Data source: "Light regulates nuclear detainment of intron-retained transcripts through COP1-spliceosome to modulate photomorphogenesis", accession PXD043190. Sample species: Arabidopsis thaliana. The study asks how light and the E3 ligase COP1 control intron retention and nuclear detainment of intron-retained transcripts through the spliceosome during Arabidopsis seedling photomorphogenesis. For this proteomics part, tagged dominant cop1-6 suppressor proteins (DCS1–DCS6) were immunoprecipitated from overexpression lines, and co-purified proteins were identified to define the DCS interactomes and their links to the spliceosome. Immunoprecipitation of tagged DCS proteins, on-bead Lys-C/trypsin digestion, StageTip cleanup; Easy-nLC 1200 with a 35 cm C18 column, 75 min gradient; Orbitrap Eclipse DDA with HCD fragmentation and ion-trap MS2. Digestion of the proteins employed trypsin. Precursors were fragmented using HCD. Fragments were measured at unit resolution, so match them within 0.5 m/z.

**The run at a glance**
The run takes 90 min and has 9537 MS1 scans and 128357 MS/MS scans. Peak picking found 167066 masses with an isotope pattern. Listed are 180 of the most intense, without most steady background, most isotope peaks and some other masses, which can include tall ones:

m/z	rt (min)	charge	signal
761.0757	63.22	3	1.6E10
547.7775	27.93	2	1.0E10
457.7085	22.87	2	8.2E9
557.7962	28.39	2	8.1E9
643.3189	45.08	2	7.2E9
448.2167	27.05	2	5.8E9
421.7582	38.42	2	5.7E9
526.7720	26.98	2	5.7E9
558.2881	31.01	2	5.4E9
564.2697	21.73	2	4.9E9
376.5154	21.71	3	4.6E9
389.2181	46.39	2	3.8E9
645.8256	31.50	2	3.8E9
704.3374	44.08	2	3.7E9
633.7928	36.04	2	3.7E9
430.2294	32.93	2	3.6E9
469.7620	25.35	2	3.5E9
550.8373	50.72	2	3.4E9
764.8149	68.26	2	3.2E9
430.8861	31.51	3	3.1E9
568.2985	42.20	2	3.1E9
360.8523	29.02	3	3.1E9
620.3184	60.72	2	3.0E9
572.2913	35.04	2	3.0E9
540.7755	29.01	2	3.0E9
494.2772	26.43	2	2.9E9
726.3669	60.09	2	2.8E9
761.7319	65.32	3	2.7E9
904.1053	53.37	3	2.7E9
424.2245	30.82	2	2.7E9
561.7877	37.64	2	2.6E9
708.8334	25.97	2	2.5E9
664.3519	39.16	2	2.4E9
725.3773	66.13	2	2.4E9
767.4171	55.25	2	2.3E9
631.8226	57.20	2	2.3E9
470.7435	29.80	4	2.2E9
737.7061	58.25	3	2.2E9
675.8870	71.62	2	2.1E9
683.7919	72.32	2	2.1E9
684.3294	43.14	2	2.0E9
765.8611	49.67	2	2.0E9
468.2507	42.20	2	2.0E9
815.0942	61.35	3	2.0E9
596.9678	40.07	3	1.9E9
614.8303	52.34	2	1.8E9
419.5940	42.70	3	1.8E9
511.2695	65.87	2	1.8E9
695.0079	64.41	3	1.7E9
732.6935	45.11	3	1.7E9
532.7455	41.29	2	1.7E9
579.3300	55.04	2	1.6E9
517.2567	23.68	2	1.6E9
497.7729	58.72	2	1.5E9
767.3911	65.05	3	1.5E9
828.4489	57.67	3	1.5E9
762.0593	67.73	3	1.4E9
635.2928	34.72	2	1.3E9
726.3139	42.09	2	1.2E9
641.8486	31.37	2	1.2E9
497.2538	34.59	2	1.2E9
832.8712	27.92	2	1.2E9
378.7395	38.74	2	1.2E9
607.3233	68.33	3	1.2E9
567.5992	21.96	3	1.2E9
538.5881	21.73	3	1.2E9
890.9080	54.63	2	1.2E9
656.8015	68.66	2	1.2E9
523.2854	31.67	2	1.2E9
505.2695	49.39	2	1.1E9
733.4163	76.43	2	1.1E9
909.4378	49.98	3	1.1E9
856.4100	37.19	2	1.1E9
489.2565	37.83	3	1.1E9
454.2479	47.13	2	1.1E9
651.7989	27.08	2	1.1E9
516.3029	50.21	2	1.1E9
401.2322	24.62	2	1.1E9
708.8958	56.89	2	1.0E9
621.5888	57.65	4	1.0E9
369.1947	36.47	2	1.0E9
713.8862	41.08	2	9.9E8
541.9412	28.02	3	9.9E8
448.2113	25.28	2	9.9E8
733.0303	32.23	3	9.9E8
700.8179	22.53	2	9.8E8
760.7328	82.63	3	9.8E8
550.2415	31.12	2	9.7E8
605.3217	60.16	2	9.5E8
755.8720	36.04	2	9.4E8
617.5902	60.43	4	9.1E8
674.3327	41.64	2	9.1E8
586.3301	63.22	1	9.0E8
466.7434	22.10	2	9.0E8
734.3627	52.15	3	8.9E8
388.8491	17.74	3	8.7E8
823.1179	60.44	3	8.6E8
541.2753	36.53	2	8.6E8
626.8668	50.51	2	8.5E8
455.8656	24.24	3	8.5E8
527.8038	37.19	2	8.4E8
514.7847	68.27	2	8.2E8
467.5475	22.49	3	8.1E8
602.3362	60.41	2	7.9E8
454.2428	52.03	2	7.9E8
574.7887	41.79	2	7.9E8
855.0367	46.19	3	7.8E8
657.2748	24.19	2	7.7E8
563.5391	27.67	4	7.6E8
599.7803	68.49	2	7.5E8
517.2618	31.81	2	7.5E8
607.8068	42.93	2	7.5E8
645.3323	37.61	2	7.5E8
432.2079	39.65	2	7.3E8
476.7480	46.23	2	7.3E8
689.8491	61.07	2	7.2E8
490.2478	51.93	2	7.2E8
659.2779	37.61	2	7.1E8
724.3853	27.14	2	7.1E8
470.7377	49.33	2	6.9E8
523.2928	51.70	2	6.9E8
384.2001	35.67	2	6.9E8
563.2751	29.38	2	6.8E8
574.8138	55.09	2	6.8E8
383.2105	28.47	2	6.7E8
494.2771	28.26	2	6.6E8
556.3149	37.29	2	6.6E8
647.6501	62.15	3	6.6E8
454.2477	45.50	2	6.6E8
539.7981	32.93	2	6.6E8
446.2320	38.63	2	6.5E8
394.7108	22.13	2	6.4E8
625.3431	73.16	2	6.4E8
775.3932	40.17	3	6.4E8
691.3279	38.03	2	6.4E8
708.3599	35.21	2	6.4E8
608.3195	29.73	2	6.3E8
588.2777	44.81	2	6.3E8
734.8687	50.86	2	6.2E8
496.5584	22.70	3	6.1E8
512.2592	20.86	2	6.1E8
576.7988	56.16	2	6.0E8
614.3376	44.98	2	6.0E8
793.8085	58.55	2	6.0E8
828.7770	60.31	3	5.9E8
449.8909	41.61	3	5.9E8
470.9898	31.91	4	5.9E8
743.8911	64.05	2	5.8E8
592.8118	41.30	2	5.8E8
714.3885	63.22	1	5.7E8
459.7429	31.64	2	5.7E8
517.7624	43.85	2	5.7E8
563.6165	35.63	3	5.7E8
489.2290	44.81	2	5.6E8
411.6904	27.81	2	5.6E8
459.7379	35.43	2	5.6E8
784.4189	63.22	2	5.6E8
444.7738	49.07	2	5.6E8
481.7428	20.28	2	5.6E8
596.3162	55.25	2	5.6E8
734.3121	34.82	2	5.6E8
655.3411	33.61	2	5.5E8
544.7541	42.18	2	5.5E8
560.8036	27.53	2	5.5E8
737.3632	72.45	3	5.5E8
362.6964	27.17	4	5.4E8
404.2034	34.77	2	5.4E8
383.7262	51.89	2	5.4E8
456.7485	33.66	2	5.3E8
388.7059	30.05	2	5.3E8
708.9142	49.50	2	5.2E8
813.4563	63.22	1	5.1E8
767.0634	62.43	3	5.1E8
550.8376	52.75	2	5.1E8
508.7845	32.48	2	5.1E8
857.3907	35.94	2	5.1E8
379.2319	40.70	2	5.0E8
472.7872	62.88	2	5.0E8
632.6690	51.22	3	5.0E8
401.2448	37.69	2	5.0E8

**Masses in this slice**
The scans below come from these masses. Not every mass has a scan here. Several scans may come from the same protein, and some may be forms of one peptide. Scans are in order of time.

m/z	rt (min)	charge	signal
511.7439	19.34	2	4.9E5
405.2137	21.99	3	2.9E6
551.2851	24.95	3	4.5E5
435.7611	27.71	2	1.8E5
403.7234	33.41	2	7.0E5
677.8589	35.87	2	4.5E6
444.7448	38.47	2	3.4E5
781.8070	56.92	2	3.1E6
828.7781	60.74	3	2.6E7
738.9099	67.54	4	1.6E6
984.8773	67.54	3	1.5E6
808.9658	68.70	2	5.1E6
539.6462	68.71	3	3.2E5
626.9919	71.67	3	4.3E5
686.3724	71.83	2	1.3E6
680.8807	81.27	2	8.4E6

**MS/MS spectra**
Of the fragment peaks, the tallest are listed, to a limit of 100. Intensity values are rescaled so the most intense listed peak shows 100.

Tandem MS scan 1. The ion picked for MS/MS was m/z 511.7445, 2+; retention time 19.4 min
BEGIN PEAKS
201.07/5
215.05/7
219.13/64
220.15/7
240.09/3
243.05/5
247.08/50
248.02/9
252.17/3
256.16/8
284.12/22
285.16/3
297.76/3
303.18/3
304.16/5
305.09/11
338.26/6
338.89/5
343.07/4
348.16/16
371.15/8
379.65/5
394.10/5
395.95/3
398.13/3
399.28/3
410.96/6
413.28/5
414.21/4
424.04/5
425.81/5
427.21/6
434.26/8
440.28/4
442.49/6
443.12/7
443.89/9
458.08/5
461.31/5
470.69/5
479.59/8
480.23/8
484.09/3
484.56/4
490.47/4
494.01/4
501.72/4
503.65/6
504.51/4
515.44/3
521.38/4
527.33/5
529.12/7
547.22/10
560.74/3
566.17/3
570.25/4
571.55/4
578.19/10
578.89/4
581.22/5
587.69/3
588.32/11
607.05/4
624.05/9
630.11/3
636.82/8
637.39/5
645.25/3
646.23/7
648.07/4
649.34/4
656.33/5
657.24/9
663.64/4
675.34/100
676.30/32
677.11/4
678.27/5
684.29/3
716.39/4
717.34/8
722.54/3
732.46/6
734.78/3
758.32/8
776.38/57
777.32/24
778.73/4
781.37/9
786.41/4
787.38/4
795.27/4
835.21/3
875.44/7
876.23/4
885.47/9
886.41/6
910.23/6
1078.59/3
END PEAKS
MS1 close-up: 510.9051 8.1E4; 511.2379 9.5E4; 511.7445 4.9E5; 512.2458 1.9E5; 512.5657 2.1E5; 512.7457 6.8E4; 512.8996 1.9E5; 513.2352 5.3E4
Potential peptides:
  M[+15.9949]VTPGSESAK (high, 99%)
Peak labels:
305.09,y3 +SAK
434.26,y4 +E
578.19,y6 +GS
675.34,y7 +P
776.38,y8 +T
875.44,y9 +V
247.08,b2 +M[+15.9949]V
348.16,b3 +T
657.24,y7-H2O
758.32,y8-H2O
427.21,b4-H2O
787.38,b8-H2O
219.13,a2
676.30,y7 M+1
777.32,y8 M+1

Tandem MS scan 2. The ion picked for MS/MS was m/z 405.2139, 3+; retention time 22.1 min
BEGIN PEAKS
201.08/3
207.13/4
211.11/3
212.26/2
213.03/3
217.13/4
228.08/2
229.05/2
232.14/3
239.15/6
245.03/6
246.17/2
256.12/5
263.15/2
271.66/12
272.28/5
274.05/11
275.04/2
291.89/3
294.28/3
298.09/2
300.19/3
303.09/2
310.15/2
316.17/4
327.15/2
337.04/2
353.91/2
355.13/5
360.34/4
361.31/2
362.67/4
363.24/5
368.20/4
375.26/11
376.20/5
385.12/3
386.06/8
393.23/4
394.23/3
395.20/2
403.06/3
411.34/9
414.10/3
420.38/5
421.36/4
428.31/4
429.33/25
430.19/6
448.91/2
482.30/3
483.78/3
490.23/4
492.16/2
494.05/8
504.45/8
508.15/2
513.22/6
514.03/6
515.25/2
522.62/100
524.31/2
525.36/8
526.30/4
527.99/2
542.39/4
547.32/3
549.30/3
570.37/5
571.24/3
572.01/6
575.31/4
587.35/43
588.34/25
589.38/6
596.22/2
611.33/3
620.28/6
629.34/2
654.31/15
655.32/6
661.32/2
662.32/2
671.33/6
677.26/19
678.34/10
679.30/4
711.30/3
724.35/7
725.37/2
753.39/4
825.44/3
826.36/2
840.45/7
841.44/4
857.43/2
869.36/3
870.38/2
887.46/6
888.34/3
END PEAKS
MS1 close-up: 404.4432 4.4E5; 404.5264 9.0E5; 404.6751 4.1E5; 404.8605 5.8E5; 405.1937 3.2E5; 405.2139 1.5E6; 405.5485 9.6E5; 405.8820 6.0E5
Potential peptides:
  AVGESVENPRR (high, 99%)
Peak labels:
428.31,y3 +PRR
542.39,y4 +N
271.66,y4(2+)
671.33,y5 +E
386.06,y6(2+) +V
857.43,y7 +S
429.33,y7(2+)
522.62,y9(2+) +GE
228.08,b3 +AVG
411.34,y3-NH3
654.31,b7-H2O or y5-NH3

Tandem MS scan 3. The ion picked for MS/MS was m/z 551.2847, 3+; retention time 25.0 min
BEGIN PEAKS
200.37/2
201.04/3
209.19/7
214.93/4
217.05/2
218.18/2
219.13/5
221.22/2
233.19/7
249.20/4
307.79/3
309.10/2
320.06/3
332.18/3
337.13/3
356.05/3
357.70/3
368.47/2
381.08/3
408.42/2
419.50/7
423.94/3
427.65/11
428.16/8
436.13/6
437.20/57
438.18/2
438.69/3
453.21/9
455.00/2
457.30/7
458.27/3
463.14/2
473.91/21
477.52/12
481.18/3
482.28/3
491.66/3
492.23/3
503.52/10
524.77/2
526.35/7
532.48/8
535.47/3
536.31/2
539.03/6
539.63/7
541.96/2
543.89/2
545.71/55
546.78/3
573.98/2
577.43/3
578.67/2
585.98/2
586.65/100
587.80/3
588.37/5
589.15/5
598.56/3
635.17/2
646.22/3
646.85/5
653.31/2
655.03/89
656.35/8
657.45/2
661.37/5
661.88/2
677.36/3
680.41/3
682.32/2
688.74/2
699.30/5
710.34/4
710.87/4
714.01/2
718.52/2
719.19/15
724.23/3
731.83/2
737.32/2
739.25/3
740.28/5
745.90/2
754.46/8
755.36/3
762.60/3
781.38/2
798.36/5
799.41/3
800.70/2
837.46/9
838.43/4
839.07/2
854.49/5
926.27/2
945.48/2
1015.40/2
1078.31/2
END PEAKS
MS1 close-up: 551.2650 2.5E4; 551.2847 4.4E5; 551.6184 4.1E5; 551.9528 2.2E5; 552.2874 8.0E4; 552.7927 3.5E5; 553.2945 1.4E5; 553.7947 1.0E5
Potential peptides:
  GSAQHAFVPSGRPANR (high, 99%)
Peak labels:
457.30,y4
854.49,y8
427.65,y8(2+)
477.52,y9(2+) +V
586.65,y11(2+) +AF
655.03,y12(2+) +H
437.20,y12(3+)
719.19,y13(2+) +Q
503.52,y14(3+) +A
532.48,y15(3+) +S
481.18,b5
699.30,b7 +AF
798.36,b8 +V
837.46,y8-NH3
453.21,a5
473.91,y13-H2O(3+) or y13-NH3(3+)
545.71,parent-H2O(3+)
458.27,y4 M+1
799.41,b8 M+1
838.43,y8-NH3 M+1

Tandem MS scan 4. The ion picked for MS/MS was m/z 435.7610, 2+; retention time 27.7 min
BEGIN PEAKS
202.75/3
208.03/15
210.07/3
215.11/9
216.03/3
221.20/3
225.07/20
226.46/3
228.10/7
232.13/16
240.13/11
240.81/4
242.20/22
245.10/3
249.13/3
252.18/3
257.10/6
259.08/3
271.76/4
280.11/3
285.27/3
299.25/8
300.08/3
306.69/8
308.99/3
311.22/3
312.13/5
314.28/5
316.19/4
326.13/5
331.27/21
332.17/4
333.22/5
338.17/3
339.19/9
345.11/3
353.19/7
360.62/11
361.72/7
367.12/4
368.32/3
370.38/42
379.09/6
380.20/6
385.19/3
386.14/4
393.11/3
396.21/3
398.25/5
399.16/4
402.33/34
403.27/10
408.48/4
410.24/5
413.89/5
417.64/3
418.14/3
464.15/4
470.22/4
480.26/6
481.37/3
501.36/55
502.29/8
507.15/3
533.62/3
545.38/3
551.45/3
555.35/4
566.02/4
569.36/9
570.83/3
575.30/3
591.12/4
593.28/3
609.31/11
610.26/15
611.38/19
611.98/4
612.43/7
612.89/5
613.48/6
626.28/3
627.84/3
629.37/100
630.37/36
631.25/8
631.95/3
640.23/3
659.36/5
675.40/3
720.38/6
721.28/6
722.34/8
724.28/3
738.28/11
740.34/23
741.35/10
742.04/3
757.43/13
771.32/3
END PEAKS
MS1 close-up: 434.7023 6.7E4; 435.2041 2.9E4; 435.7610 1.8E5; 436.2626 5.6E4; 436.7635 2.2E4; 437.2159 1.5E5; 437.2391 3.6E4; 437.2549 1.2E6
Potential peptides:
  IQQVAVGR (high, 99%)
Peak labels:
232.13,y2 +GR
331.27,y3 +V
402.33,y4 +A
501.36,y5 +V
629.37,y6 +Q
757.43,y7 +Q
242.20,b2 +IQ
370.38,b3 +Q
215.11,y2-NH3
225.07,b2-NH3
353.19,b3-NH3
611.38,a6 or y6-H2O
403.27,y4 M+1
502.29,y5 M+1
630.37,y6 M+1

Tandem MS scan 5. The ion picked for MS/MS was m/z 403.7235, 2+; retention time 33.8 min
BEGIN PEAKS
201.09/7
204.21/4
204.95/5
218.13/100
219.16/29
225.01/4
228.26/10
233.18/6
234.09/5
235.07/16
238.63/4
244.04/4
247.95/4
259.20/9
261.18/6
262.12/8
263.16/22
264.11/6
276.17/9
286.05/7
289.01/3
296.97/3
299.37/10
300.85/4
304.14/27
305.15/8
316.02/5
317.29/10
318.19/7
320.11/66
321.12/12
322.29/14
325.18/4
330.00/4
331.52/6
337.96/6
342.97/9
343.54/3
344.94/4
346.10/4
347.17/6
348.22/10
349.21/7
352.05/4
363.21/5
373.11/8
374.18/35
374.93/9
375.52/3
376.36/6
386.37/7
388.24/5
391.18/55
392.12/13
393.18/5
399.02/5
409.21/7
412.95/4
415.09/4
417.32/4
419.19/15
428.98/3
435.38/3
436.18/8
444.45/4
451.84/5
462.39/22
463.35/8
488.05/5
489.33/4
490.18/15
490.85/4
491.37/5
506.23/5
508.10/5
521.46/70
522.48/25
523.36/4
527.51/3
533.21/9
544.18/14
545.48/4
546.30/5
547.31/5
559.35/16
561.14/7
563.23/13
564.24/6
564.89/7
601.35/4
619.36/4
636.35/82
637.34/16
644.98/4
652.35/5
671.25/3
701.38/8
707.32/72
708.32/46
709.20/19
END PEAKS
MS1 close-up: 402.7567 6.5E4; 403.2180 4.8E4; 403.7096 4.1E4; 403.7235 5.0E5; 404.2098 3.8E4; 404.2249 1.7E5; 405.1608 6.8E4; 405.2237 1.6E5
Potential peptides:
  VADFGVAK (high, 99%)
Peak labels:
218.13,y2 +AK
317.29,y3 +V
374.18,y4 +G
521.46,y5 +F
636.35,y6 +D
707.32,y7 +A
286.05,b3 +VAD
490.18,b5 +FG
201.09,y2-NH3
522.48,y5 M+1
637.34,y6 M+1

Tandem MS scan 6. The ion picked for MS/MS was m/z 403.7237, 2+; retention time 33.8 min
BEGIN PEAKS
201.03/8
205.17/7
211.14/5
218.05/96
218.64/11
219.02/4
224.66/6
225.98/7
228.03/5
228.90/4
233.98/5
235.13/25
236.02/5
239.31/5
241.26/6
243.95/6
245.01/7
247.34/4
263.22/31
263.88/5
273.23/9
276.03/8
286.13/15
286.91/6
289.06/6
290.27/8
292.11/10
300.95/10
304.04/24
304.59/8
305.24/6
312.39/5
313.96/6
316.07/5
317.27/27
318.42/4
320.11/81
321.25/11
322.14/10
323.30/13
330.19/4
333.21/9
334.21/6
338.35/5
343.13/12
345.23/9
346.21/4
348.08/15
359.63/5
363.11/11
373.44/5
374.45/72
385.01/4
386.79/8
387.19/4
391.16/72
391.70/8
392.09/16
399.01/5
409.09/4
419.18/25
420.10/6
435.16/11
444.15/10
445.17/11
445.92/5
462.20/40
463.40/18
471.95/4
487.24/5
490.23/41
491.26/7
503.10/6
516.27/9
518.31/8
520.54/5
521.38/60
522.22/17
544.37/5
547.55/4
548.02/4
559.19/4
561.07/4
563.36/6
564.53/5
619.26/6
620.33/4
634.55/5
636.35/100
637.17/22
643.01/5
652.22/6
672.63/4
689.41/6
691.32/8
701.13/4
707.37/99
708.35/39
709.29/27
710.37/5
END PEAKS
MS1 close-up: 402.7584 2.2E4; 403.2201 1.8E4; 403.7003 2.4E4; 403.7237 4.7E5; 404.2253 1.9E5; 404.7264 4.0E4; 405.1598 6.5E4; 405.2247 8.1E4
Same precursor as scan 5 and at about the same time. Shared peaks include scan 5's b3, b5, y2, y3, y4, y5, y6 and y7.
Potential peptides:
  VADFGVAK (high, 99%)
Peak labels:
218.05,y2 +AK
317.27,y3 +V
374.45,y4 +G
521.38,y5 +F
636.35,y6 +D
707.37,y7 +A
286.13,b3 +VAD
490.23,b5 +FG
689.41,y7-H2O
491.26,b5 M+1
522.22,y5 M+1
637.17,y6 M+1
708.35,y7 M+1

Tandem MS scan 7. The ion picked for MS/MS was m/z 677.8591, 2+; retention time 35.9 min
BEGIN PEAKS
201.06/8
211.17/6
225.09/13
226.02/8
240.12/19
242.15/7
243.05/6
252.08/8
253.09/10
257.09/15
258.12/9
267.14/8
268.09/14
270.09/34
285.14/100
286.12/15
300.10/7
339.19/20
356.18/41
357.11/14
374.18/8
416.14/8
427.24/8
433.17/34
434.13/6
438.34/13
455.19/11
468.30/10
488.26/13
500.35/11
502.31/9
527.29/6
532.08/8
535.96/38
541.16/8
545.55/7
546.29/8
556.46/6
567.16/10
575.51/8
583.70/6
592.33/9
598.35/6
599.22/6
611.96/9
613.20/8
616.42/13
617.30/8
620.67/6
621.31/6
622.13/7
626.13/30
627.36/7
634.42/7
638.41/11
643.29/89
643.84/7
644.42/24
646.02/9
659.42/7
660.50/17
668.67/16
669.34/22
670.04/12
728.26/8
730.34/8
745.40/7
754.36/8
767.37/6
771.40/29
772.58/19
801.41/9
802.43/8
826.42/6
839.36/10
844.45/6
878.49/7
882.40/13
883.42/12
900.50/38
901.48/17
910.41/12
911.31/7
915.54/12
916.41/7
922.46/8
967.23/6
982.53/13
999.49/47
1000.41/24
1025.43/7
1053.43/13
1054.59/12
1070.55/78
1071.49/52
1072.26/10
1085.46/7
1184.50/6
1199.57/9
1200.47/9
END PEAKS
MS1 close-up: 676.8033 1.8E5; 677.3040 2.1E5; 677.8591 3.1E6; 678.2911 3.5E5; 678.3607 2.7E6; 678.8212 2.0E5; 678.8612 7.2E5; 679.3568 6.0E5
Potential peptides:
  NGIAVEKPIYNH (high, 99%)
Peak labels:
270.09,y2 +NH
433.17,y3 +Y
546.29,y4 +I
643.29,y5 +P
771.40,y6 +K
900.50,y7 +E
999.49,y8 +V
500.35,y8(2+)
1070.55,y9 +A
535.96,y9(2+)
592.33,y10(2+) +I
285.14,b3 +NGI
356.18,b4 +A
455.19,b5 +V
922.46,b9
1085.46,b10 +Y
1199.57,b11 +N
252.08,y2-H2O
253.09,y2-NH3
416.14,y3-NH3
754.36,y6-NH3
882.40,y7-H2O
982.53,y8-NH3
267.14,b3-H2O
268.09,b3-NH3
339.19,b4-NH3
257.09,a3
427.24,a5
357.11,b4 M+1
434.13,y3 M+1
901.48,y7 M+1
1000.41,y8 M+1
1071.49,y9 M+1

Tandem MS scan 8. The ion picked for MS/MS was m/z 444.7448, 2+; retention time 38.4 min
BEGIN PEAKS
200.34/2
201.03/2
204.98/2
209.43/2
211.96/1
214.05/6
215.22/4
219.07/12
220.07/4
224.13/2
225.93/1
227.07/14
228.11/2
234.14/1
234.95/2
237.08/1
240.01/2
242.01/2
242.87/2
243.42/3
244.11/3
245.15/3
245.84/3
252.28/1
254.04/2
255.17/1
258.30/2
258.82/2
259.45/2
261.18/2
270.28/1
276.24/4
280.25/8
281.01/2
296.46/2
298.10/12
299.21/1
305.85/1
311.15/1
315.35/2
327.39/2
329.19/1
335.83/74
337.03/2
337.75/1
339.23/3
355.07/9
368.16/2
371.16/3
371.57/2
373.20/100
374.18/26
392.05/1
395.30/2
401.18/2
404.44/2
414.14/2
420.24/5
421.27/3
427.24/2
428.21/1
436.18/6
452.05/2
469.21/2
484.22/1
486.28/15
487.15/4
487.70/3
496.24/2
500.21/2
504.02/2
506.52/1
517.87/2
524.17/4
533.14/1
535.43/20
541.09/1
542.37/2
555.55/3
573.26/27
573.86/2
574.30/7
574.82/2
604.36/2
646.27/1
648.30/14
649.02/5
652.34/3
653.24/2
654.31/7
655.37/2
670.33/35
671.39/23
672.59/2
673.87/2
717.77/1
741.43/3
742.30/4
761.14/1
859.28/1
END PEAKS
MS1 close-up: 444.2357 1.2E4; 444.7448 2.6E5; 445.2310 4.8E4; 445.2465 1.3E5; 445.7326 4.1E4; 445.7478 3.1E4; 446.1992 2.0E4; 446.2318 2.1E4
Potential peptides:
  FAPSIPEK (high, 99%)
Peak labels:
276.24,y2 +EK
373.20,y3 +P
486.28,y4 +I
573.26,y5 +S
670.33,y6 +P
335.83,y6(2+)
741.43,y7 +A
371.16,y7(2+)
219.07,b2 +FA
742.30,b7
652.34,y6-H2O
298.10,b3-H2O
374.18,y3 M+1
487.15,y4 M+1

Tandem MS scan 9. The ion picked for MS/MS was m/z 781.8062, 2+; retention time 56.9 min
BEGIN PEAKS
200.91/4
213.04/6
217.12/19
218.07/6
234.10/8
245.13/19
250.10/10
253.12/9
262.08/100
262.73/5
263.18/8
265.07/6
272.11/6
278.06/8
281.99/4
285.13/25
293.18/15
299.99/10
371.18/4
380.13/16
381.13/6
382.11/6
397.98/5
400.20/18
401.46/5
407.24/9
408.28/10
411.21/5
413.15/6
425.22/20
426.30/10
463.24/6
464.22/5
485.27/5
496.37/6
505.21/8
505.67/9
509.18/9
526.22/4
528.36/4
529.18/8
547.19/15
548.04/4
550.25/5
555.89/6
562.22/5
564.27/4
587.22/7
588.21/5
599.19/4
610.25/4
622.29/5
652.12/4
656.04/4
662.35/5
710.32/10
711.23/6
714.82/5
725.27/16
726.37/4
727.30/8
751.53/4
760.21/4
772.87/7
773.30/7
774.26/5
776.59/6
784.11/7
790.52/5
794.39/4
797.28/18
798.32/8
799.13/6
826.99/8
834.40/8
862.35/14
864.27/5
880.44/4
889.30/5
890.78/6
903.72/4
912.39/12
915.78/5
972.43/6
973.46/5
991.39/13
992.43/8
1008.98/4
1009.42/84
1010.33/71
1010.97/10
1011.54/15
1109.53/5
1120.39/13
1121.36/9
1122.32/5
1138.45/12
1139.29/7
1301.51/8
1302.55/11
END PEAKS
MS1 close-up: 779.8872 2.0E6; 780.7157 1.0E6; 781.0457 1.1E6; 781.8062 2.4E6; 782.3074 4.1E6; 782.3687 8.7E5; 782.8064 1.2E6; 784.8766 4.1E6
Potential peptides:
  FNYEPDSYFDHE (high, 99%)
Peak labels:
285.13,y2 +HE
400.20,y3 +D
547.19,y4 +F
710.32,y5 +Y
797.28,y6 +S
912.39,y7 +D
1009.42,y8 +P
505.21,y8(2+)
1138.45,y9 +E
1301.51,y10 +Y
262.08,b2 +FN
425.22,b3 +Y
382.11,y3-H2O
529.18,y4-H2O
991.39,y8-H2O
1120.39,y9-H2O
245.13,b2-NH3
407.24,b3-H2O
408.28,b3-NH3
234.10,a2
526.22,a4
772.87,parent-H2O(2+)
548.04,y4 M+1
711.23,y5 M+1
798.32,y6 M+1
992.43,y8-H2O M+1
1121.36,y9-H2O M+1
1139.29,y9 M+1

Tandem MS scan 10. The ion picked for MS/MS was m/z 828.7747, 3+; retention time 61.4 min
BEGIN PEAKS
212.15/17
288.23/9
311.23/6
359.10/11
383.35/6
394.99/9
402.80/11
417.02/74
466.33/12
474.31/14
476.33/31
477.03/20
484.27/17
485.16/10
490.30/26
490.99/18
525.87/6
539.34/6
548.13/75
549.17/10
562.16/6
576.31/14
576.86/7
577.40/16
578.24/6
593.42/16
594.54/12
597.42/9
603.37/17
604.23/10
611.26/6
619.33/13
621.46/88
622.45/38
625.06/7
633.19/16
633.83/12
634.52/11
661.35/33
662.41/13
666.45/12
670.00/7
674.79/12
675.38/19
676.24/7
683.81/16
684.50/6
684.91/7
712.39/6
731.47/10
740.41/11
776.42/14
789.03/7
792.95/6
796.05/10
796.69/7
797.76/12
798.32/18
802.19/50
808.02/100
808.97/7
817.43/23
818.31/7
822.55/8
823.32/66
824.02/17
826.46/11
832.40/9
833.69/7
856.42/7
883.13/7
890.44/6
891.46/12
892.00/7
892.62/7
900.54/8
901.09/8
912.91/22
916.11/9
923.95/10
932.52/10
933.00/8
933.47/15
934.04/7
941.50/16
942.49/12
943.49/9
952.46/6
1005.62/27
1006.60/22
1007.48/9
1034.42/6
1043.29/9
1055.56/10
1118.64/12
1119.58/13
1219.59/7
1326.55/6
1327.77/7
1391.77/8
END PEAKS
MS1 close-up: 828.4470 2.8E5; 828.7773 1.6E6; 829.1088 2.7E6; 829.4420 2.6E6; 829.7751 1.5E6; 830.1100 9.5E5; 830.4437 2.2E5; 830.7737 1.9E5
Potential peptides: none found

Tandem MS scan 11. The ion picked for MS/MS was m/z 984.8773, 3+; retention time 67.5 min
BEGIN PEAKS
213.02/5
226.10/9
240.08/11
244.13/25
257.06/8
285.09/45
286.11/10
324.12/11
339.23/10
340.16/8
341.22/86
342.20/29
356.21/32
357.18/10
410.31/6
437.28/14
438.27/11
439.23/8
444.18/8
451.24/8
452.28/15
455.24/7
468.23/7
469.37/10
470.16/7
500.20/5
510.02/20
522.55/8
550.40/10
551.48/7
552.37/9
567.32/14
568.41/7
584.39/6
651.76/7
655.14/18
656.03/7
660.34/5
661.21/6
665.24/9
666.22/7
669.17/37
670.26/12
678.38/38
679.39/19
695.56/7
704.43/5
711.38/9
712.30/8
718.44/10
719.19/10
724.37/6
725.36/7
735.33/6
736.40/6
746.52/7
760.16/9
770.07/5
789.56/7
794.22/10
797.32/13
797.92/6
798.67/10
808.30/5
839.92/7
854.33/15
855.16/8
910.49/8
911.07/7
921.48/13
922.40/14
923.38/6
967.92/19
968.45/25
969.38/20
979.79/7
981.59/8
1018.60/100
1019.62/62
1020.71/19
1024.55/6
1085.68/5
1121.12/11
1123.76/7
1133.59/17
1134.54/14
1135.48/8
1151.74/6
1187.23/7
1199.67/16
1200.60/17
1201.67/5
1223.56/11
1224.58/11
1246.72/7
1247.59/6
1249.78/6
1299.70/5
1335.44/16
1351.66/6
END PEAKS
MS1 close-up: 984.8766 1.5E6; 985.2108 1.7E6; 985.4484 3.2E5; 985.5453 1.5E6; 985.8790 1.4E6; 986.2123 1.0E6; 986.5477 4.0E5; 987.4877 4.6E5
Against scan 7, the neutral mass is about 1597.91 Da heavier. The peaks in common include scan 7's b3, b4, b5, b10 and b11.
Potential peptides:
  NGIAVEKPIYNHVTGLLDPPELIQPPK (high, 99%)
Peak labels:
244.13,y2 +PK
341.22,y3 +P
469.37,y4 +Q
695.56,y6 +LI
921.48,y8 +PE
1018.60,y9 +P
510.02,y9(2+)
1133.59,y10 +D
1246.72,y11 +L
1249.78,y22(2+)
285.09,b3 +NGI
356.21,b4 +A
455.24,b5 +V
584.39,b6 +E
1085.68,b10
1199.67,b11 +N
669.17,b12(2+) +H
718.44,b13(2+) +V
797.32,b15(2+) +TG
910.49,b17(2+) +LL
967.92,b18(2+) +D
451.24,y4-H2O
452.28,y4-NH3
437.28,b5-H2O
567.32,b6-NH3 or y10(2+)
357.18,b4 M+1
1019.62,y9 M+1
1134.54,y10 M+1
1247.59,y11 M+1

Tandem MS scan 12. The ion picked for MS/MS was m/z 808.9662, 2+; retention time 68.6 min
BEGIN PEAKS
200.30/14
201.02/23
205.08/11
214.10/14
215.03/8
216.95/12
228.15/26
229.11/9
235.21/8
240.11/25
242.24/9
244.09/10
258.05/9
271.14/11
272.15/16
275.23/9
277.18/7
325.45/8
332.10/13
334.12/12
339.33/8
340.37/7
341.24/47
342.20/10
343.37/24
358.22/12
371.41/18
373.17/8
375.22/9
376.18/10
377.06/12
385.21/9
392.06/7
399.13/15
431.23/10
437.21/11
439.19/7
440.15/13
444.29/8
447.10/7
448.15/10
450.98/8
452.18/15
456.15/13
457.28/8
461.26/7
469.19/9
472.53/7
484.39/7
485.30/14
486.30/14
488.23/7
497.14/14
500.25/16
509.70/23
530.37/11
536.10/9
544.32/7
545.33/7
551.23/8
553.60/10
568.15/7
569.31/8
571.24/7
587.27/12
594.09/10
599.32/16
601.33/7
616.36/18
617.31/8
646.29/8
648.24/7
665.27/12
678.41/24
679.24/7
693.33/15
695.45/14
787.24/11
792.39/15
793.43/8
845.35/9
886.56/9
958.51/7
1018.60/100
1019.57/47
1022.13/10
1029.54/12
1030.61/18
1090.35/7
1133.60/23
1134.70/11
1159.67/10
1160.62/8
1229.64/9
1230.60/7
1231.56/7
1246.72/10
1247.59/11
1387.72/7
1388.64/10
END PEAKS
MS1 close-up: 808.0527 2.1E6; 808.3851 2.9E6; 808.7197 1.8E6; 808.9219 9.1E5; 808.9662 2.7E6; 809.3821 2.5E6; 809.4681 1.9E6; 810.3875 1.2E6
Compared with scan 11, the neutral mass is about 1335.69 Da lighter. Recurring here: scan 11's y2, y3, y4, y6, y9, y10 and y11.
Potential peptides:
  VTGLLDPPELIQPPK (high, 99%)
Peak labels:
244.09,y2 +PK
341.24,y3 +P
469.19,y4 +Q
695.45,y6 +LI
461.26,y8(2+) +PE
1018.60,y9 +P
1133.60,y10 +D
1246.72,y11 +L
201.02,b2 +VT
258.05,b3 +G
484.39,b5 +LL
599.32,b6 +D
1229.64,y11-NH3
240.11,b3-H2O
571.24,a6
678.41,b7-H2O or y6-NH3
1019.57,y9 M+1
1134.70,y10 M+1
1230.60,y11-NH3 M+1

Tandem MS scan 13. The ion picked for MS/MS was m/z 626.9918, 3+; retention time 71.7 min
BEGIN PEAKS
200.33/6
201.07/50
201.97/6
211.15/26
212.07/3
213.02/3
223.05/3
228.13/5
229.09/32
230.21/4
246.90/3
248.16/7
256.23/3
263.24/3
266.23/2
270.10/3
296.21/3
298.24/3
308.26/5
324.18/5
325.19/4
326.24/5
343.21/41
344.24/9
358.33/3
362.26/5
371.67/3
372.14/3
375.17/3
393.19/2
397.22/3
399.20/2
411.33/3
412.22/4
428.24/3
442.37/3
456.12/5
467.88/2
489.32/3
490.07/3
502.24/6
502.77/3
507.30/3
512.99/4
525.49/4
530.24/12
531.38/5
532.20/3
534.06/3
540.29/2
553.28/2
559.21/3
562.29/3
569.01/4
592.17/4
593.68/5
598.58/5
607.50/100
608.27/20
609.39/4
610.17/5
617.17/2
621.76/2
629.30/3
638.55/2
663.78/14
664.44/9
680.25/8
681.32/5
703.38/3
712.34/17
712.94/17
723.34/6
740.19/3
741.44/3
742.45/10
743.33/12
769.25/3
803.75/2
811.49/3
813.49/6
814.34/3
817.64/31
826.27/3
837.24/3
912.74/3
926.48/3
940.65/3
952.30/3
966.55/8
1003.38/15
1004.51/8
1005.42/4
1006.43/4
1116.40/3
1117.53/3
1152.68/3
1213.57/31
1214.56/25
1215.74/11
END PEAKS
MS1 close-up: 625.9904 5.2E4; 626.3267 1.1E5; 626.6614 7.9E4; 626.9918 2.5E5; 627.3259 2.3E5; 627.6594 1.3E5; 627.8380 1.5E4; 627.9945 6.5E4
Potential peptides:
  DLNLPLPLWHSSEETK (high, 99%)
Peak labels:
248.16,y2 +TK
680.25,y6
1003.38,y8 +WH
502.24,y8(2+)
1213.57,y10 +PL
607.50,y10(2+)
663.78,y11(2+) +L
712.34,y12(2+) +P
229.09,b2 +DL
343.21,b3 +N
553.28,b5 +LP
211.15,b2-H2O
201.07,a2
743.33,b13-NH3(2+) or b13-H2O(2+)
1004.51,y8 M+1
1214.56,y10 M+1

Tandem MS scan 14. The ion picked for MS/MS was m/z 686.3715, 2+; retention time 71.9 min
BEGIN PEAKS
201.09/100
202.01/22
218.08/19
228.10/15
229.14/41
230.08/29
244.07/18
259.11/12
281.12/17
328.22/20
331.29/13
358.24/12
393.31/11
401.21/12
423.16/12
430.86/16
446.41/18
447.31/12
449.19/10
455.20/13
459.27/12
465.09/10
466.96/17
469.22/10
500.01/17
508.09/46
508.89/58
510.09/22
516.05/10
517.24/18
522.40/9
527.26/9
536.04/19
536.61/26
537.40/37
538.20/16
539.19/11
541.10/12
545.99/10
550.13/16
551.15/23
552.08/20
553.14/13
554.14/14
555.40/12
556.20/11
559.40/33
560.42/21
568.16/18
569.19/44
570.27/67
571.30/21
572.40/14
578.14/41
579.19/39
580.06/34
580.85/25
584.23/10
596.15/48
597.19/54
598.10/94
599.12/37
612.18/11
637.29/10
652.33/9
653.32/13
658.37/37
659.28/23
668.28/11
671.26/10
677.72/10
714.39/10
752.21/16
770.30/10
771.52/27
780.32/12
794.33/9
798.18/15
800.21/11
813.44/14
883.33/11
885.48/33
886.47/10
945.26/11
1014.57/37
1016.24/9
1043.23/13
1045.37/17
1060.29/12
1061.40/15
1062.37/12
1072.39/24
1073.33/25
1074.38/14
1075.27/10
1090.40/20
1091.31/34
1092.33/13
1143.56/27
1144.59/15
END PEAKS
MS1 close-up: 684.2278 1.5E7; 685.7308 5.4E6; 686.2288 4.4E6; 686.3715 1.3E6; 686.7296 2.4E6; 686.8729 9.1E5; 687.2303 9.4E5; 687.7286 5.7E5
Potential peptides:
  DLEENLVIDLAK (high, 99%)
Peak labels:
218.08,y2 +AK
331.29,y3 +L
559.40,y5 +ID
658.37,y6 +V
771.52,y7 +L
885.48,y8 +N
1014.57,y9 +E
508.09,y9(2+)
1143.56,y10 +E
229.14,b2 +DL
358.24,b3 +E
714.39,b6 +ENL
813.44,b7 +V
469.22,b4-H2O
584.23,b5-NH3
201.09,a2
886.47,y8 M+1
1144.59,y10 M+1

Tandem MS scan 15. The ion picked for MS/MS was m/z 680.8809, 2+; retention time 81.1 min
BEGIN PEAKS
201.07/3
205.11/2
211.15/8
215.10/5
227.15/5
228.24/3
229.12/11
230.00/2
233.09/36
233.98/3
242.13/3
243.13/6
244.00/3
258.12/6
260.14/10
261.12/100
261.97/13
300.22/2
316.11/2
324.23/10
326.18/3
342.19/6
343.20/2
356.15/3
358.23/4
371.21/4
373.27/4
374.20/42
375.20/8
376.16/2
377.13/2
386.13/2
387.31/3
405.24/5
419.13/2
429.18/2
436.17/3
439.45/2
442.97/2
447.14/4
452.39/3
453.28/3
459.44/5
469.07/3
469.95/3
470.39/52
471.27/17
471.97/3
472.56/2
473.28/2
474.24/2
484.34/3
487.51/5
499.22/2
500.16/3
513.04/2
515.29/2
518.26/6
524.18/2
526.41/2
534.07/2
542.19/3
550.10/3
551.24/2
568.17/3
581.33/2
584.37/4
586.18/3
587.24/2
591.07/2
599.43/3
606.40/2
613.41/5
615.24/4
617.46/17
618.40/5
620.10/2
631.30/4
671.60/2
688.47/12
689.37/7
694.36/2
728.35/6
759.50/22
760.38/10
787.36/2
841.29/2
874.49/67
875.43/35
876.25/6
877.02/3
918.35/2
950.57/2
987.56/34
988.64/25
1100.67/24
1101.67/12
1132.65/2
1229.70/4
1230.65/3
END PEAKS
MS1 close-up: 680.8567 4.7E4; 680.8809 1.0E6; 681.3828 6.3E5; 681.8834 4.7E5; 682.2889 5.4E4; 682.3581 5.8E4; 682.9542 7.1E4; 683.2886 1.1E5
Potential peptides:
  MELIDAAFPLLK (high, 99%)
Peak labels:
260.14,y2 +LK
373.27,y3 +L
470.39,y4 +P
617.46,y5 +F
688.47,y6 +A
759.50,y7 +A
874.49,y8 +D
987.56,y9 +I
1100.67,y10 +L
1229.70,y11 +E
261.12,b2 +ME
374.20,b3 +L
452.39,y4-H2O
599.43,y5-H2O
356.15,b3-H2O
584.37,b5-H2O
233.09,a2
375.20,b3 M+1
471.27,y4 M+1
618.40,y5 M+1
760.38,y7 M+1
875.43,y8 M+1
988.64,y9 M+1
1230.65,y11 M+1

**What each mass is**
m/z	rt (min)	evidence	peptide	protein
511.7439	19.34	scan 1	M[+15.9949]VTPGSESAK	FBA6
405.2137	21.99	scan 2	AVGESVENPRR	UGE1
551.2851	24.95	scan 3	GSAQHAFVPSGRPANR	FLN2
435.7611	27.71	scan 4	IQQVAVGR	UGE1 (or a close relative)
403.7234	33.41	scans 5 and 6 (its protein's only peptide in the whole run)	VADFGVAK	HSL1 (or a close relative) (rests on one peptide)
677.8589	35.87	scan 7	NGIAVEKPIYNH	At1g32060
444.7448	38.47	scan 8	FAPSIPEK	MDH1 (or a close relative)
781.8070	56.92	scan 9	FNYEPDSYFDHE	At1g32060
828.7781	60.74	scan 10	unknown	-
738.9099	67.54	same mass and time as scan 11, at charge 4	NGIAVEKPIYNHVTGLLDPPELIQPPK	At1g32060
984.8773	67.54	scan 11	NGIAVEKPIYNHVTGLLDPPELIQPPK	At1g32060
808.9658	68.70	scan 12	VTGLLDPPELIQPPK	At1g32060
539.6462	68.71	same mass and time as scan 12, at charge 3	VTGLLDPPELIQPPK	At1g32060
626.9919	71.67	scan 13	DLNLPLPLWHSSEETK	FLN2
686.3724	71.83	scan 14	DLEENLVIDLAK	PGL3
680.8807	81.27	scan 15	MELIDAAFPLLK	MDH1

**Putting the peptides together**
- Scans 2 and 4: 2 peptides of Bifunctional UDP-glucose 4-epimerase and UDP-xylose 4-epimerase 1 (UGE1, Q42605). These scans cover residues 95-105 and 213-220 of its 351 residues. 1 of the peptides could also come from a close relative.
- Scans 3 and 13: 2 peptides of Fructokinase-like 2, chloroplastic (FLN2, F4I0K2). These scans cover residues 211-226 and 380-395 of its 614 residues.
- Scans 7, 9, 11 and 12: 4 peptides of Phosphoribulokinase, chloroplastic (At1g32060, P25697). These scans cover residues 139-165 and 302-313 of its 395 residues.
- Scans 8 and 15: 2 peptides of Malate dehydrogenase 1, cytoplasmic (MDH1, P93819). These scans cover residues 56-67 and 144-151 of its 332 residues. 1 of the peptides could also come from a close relative.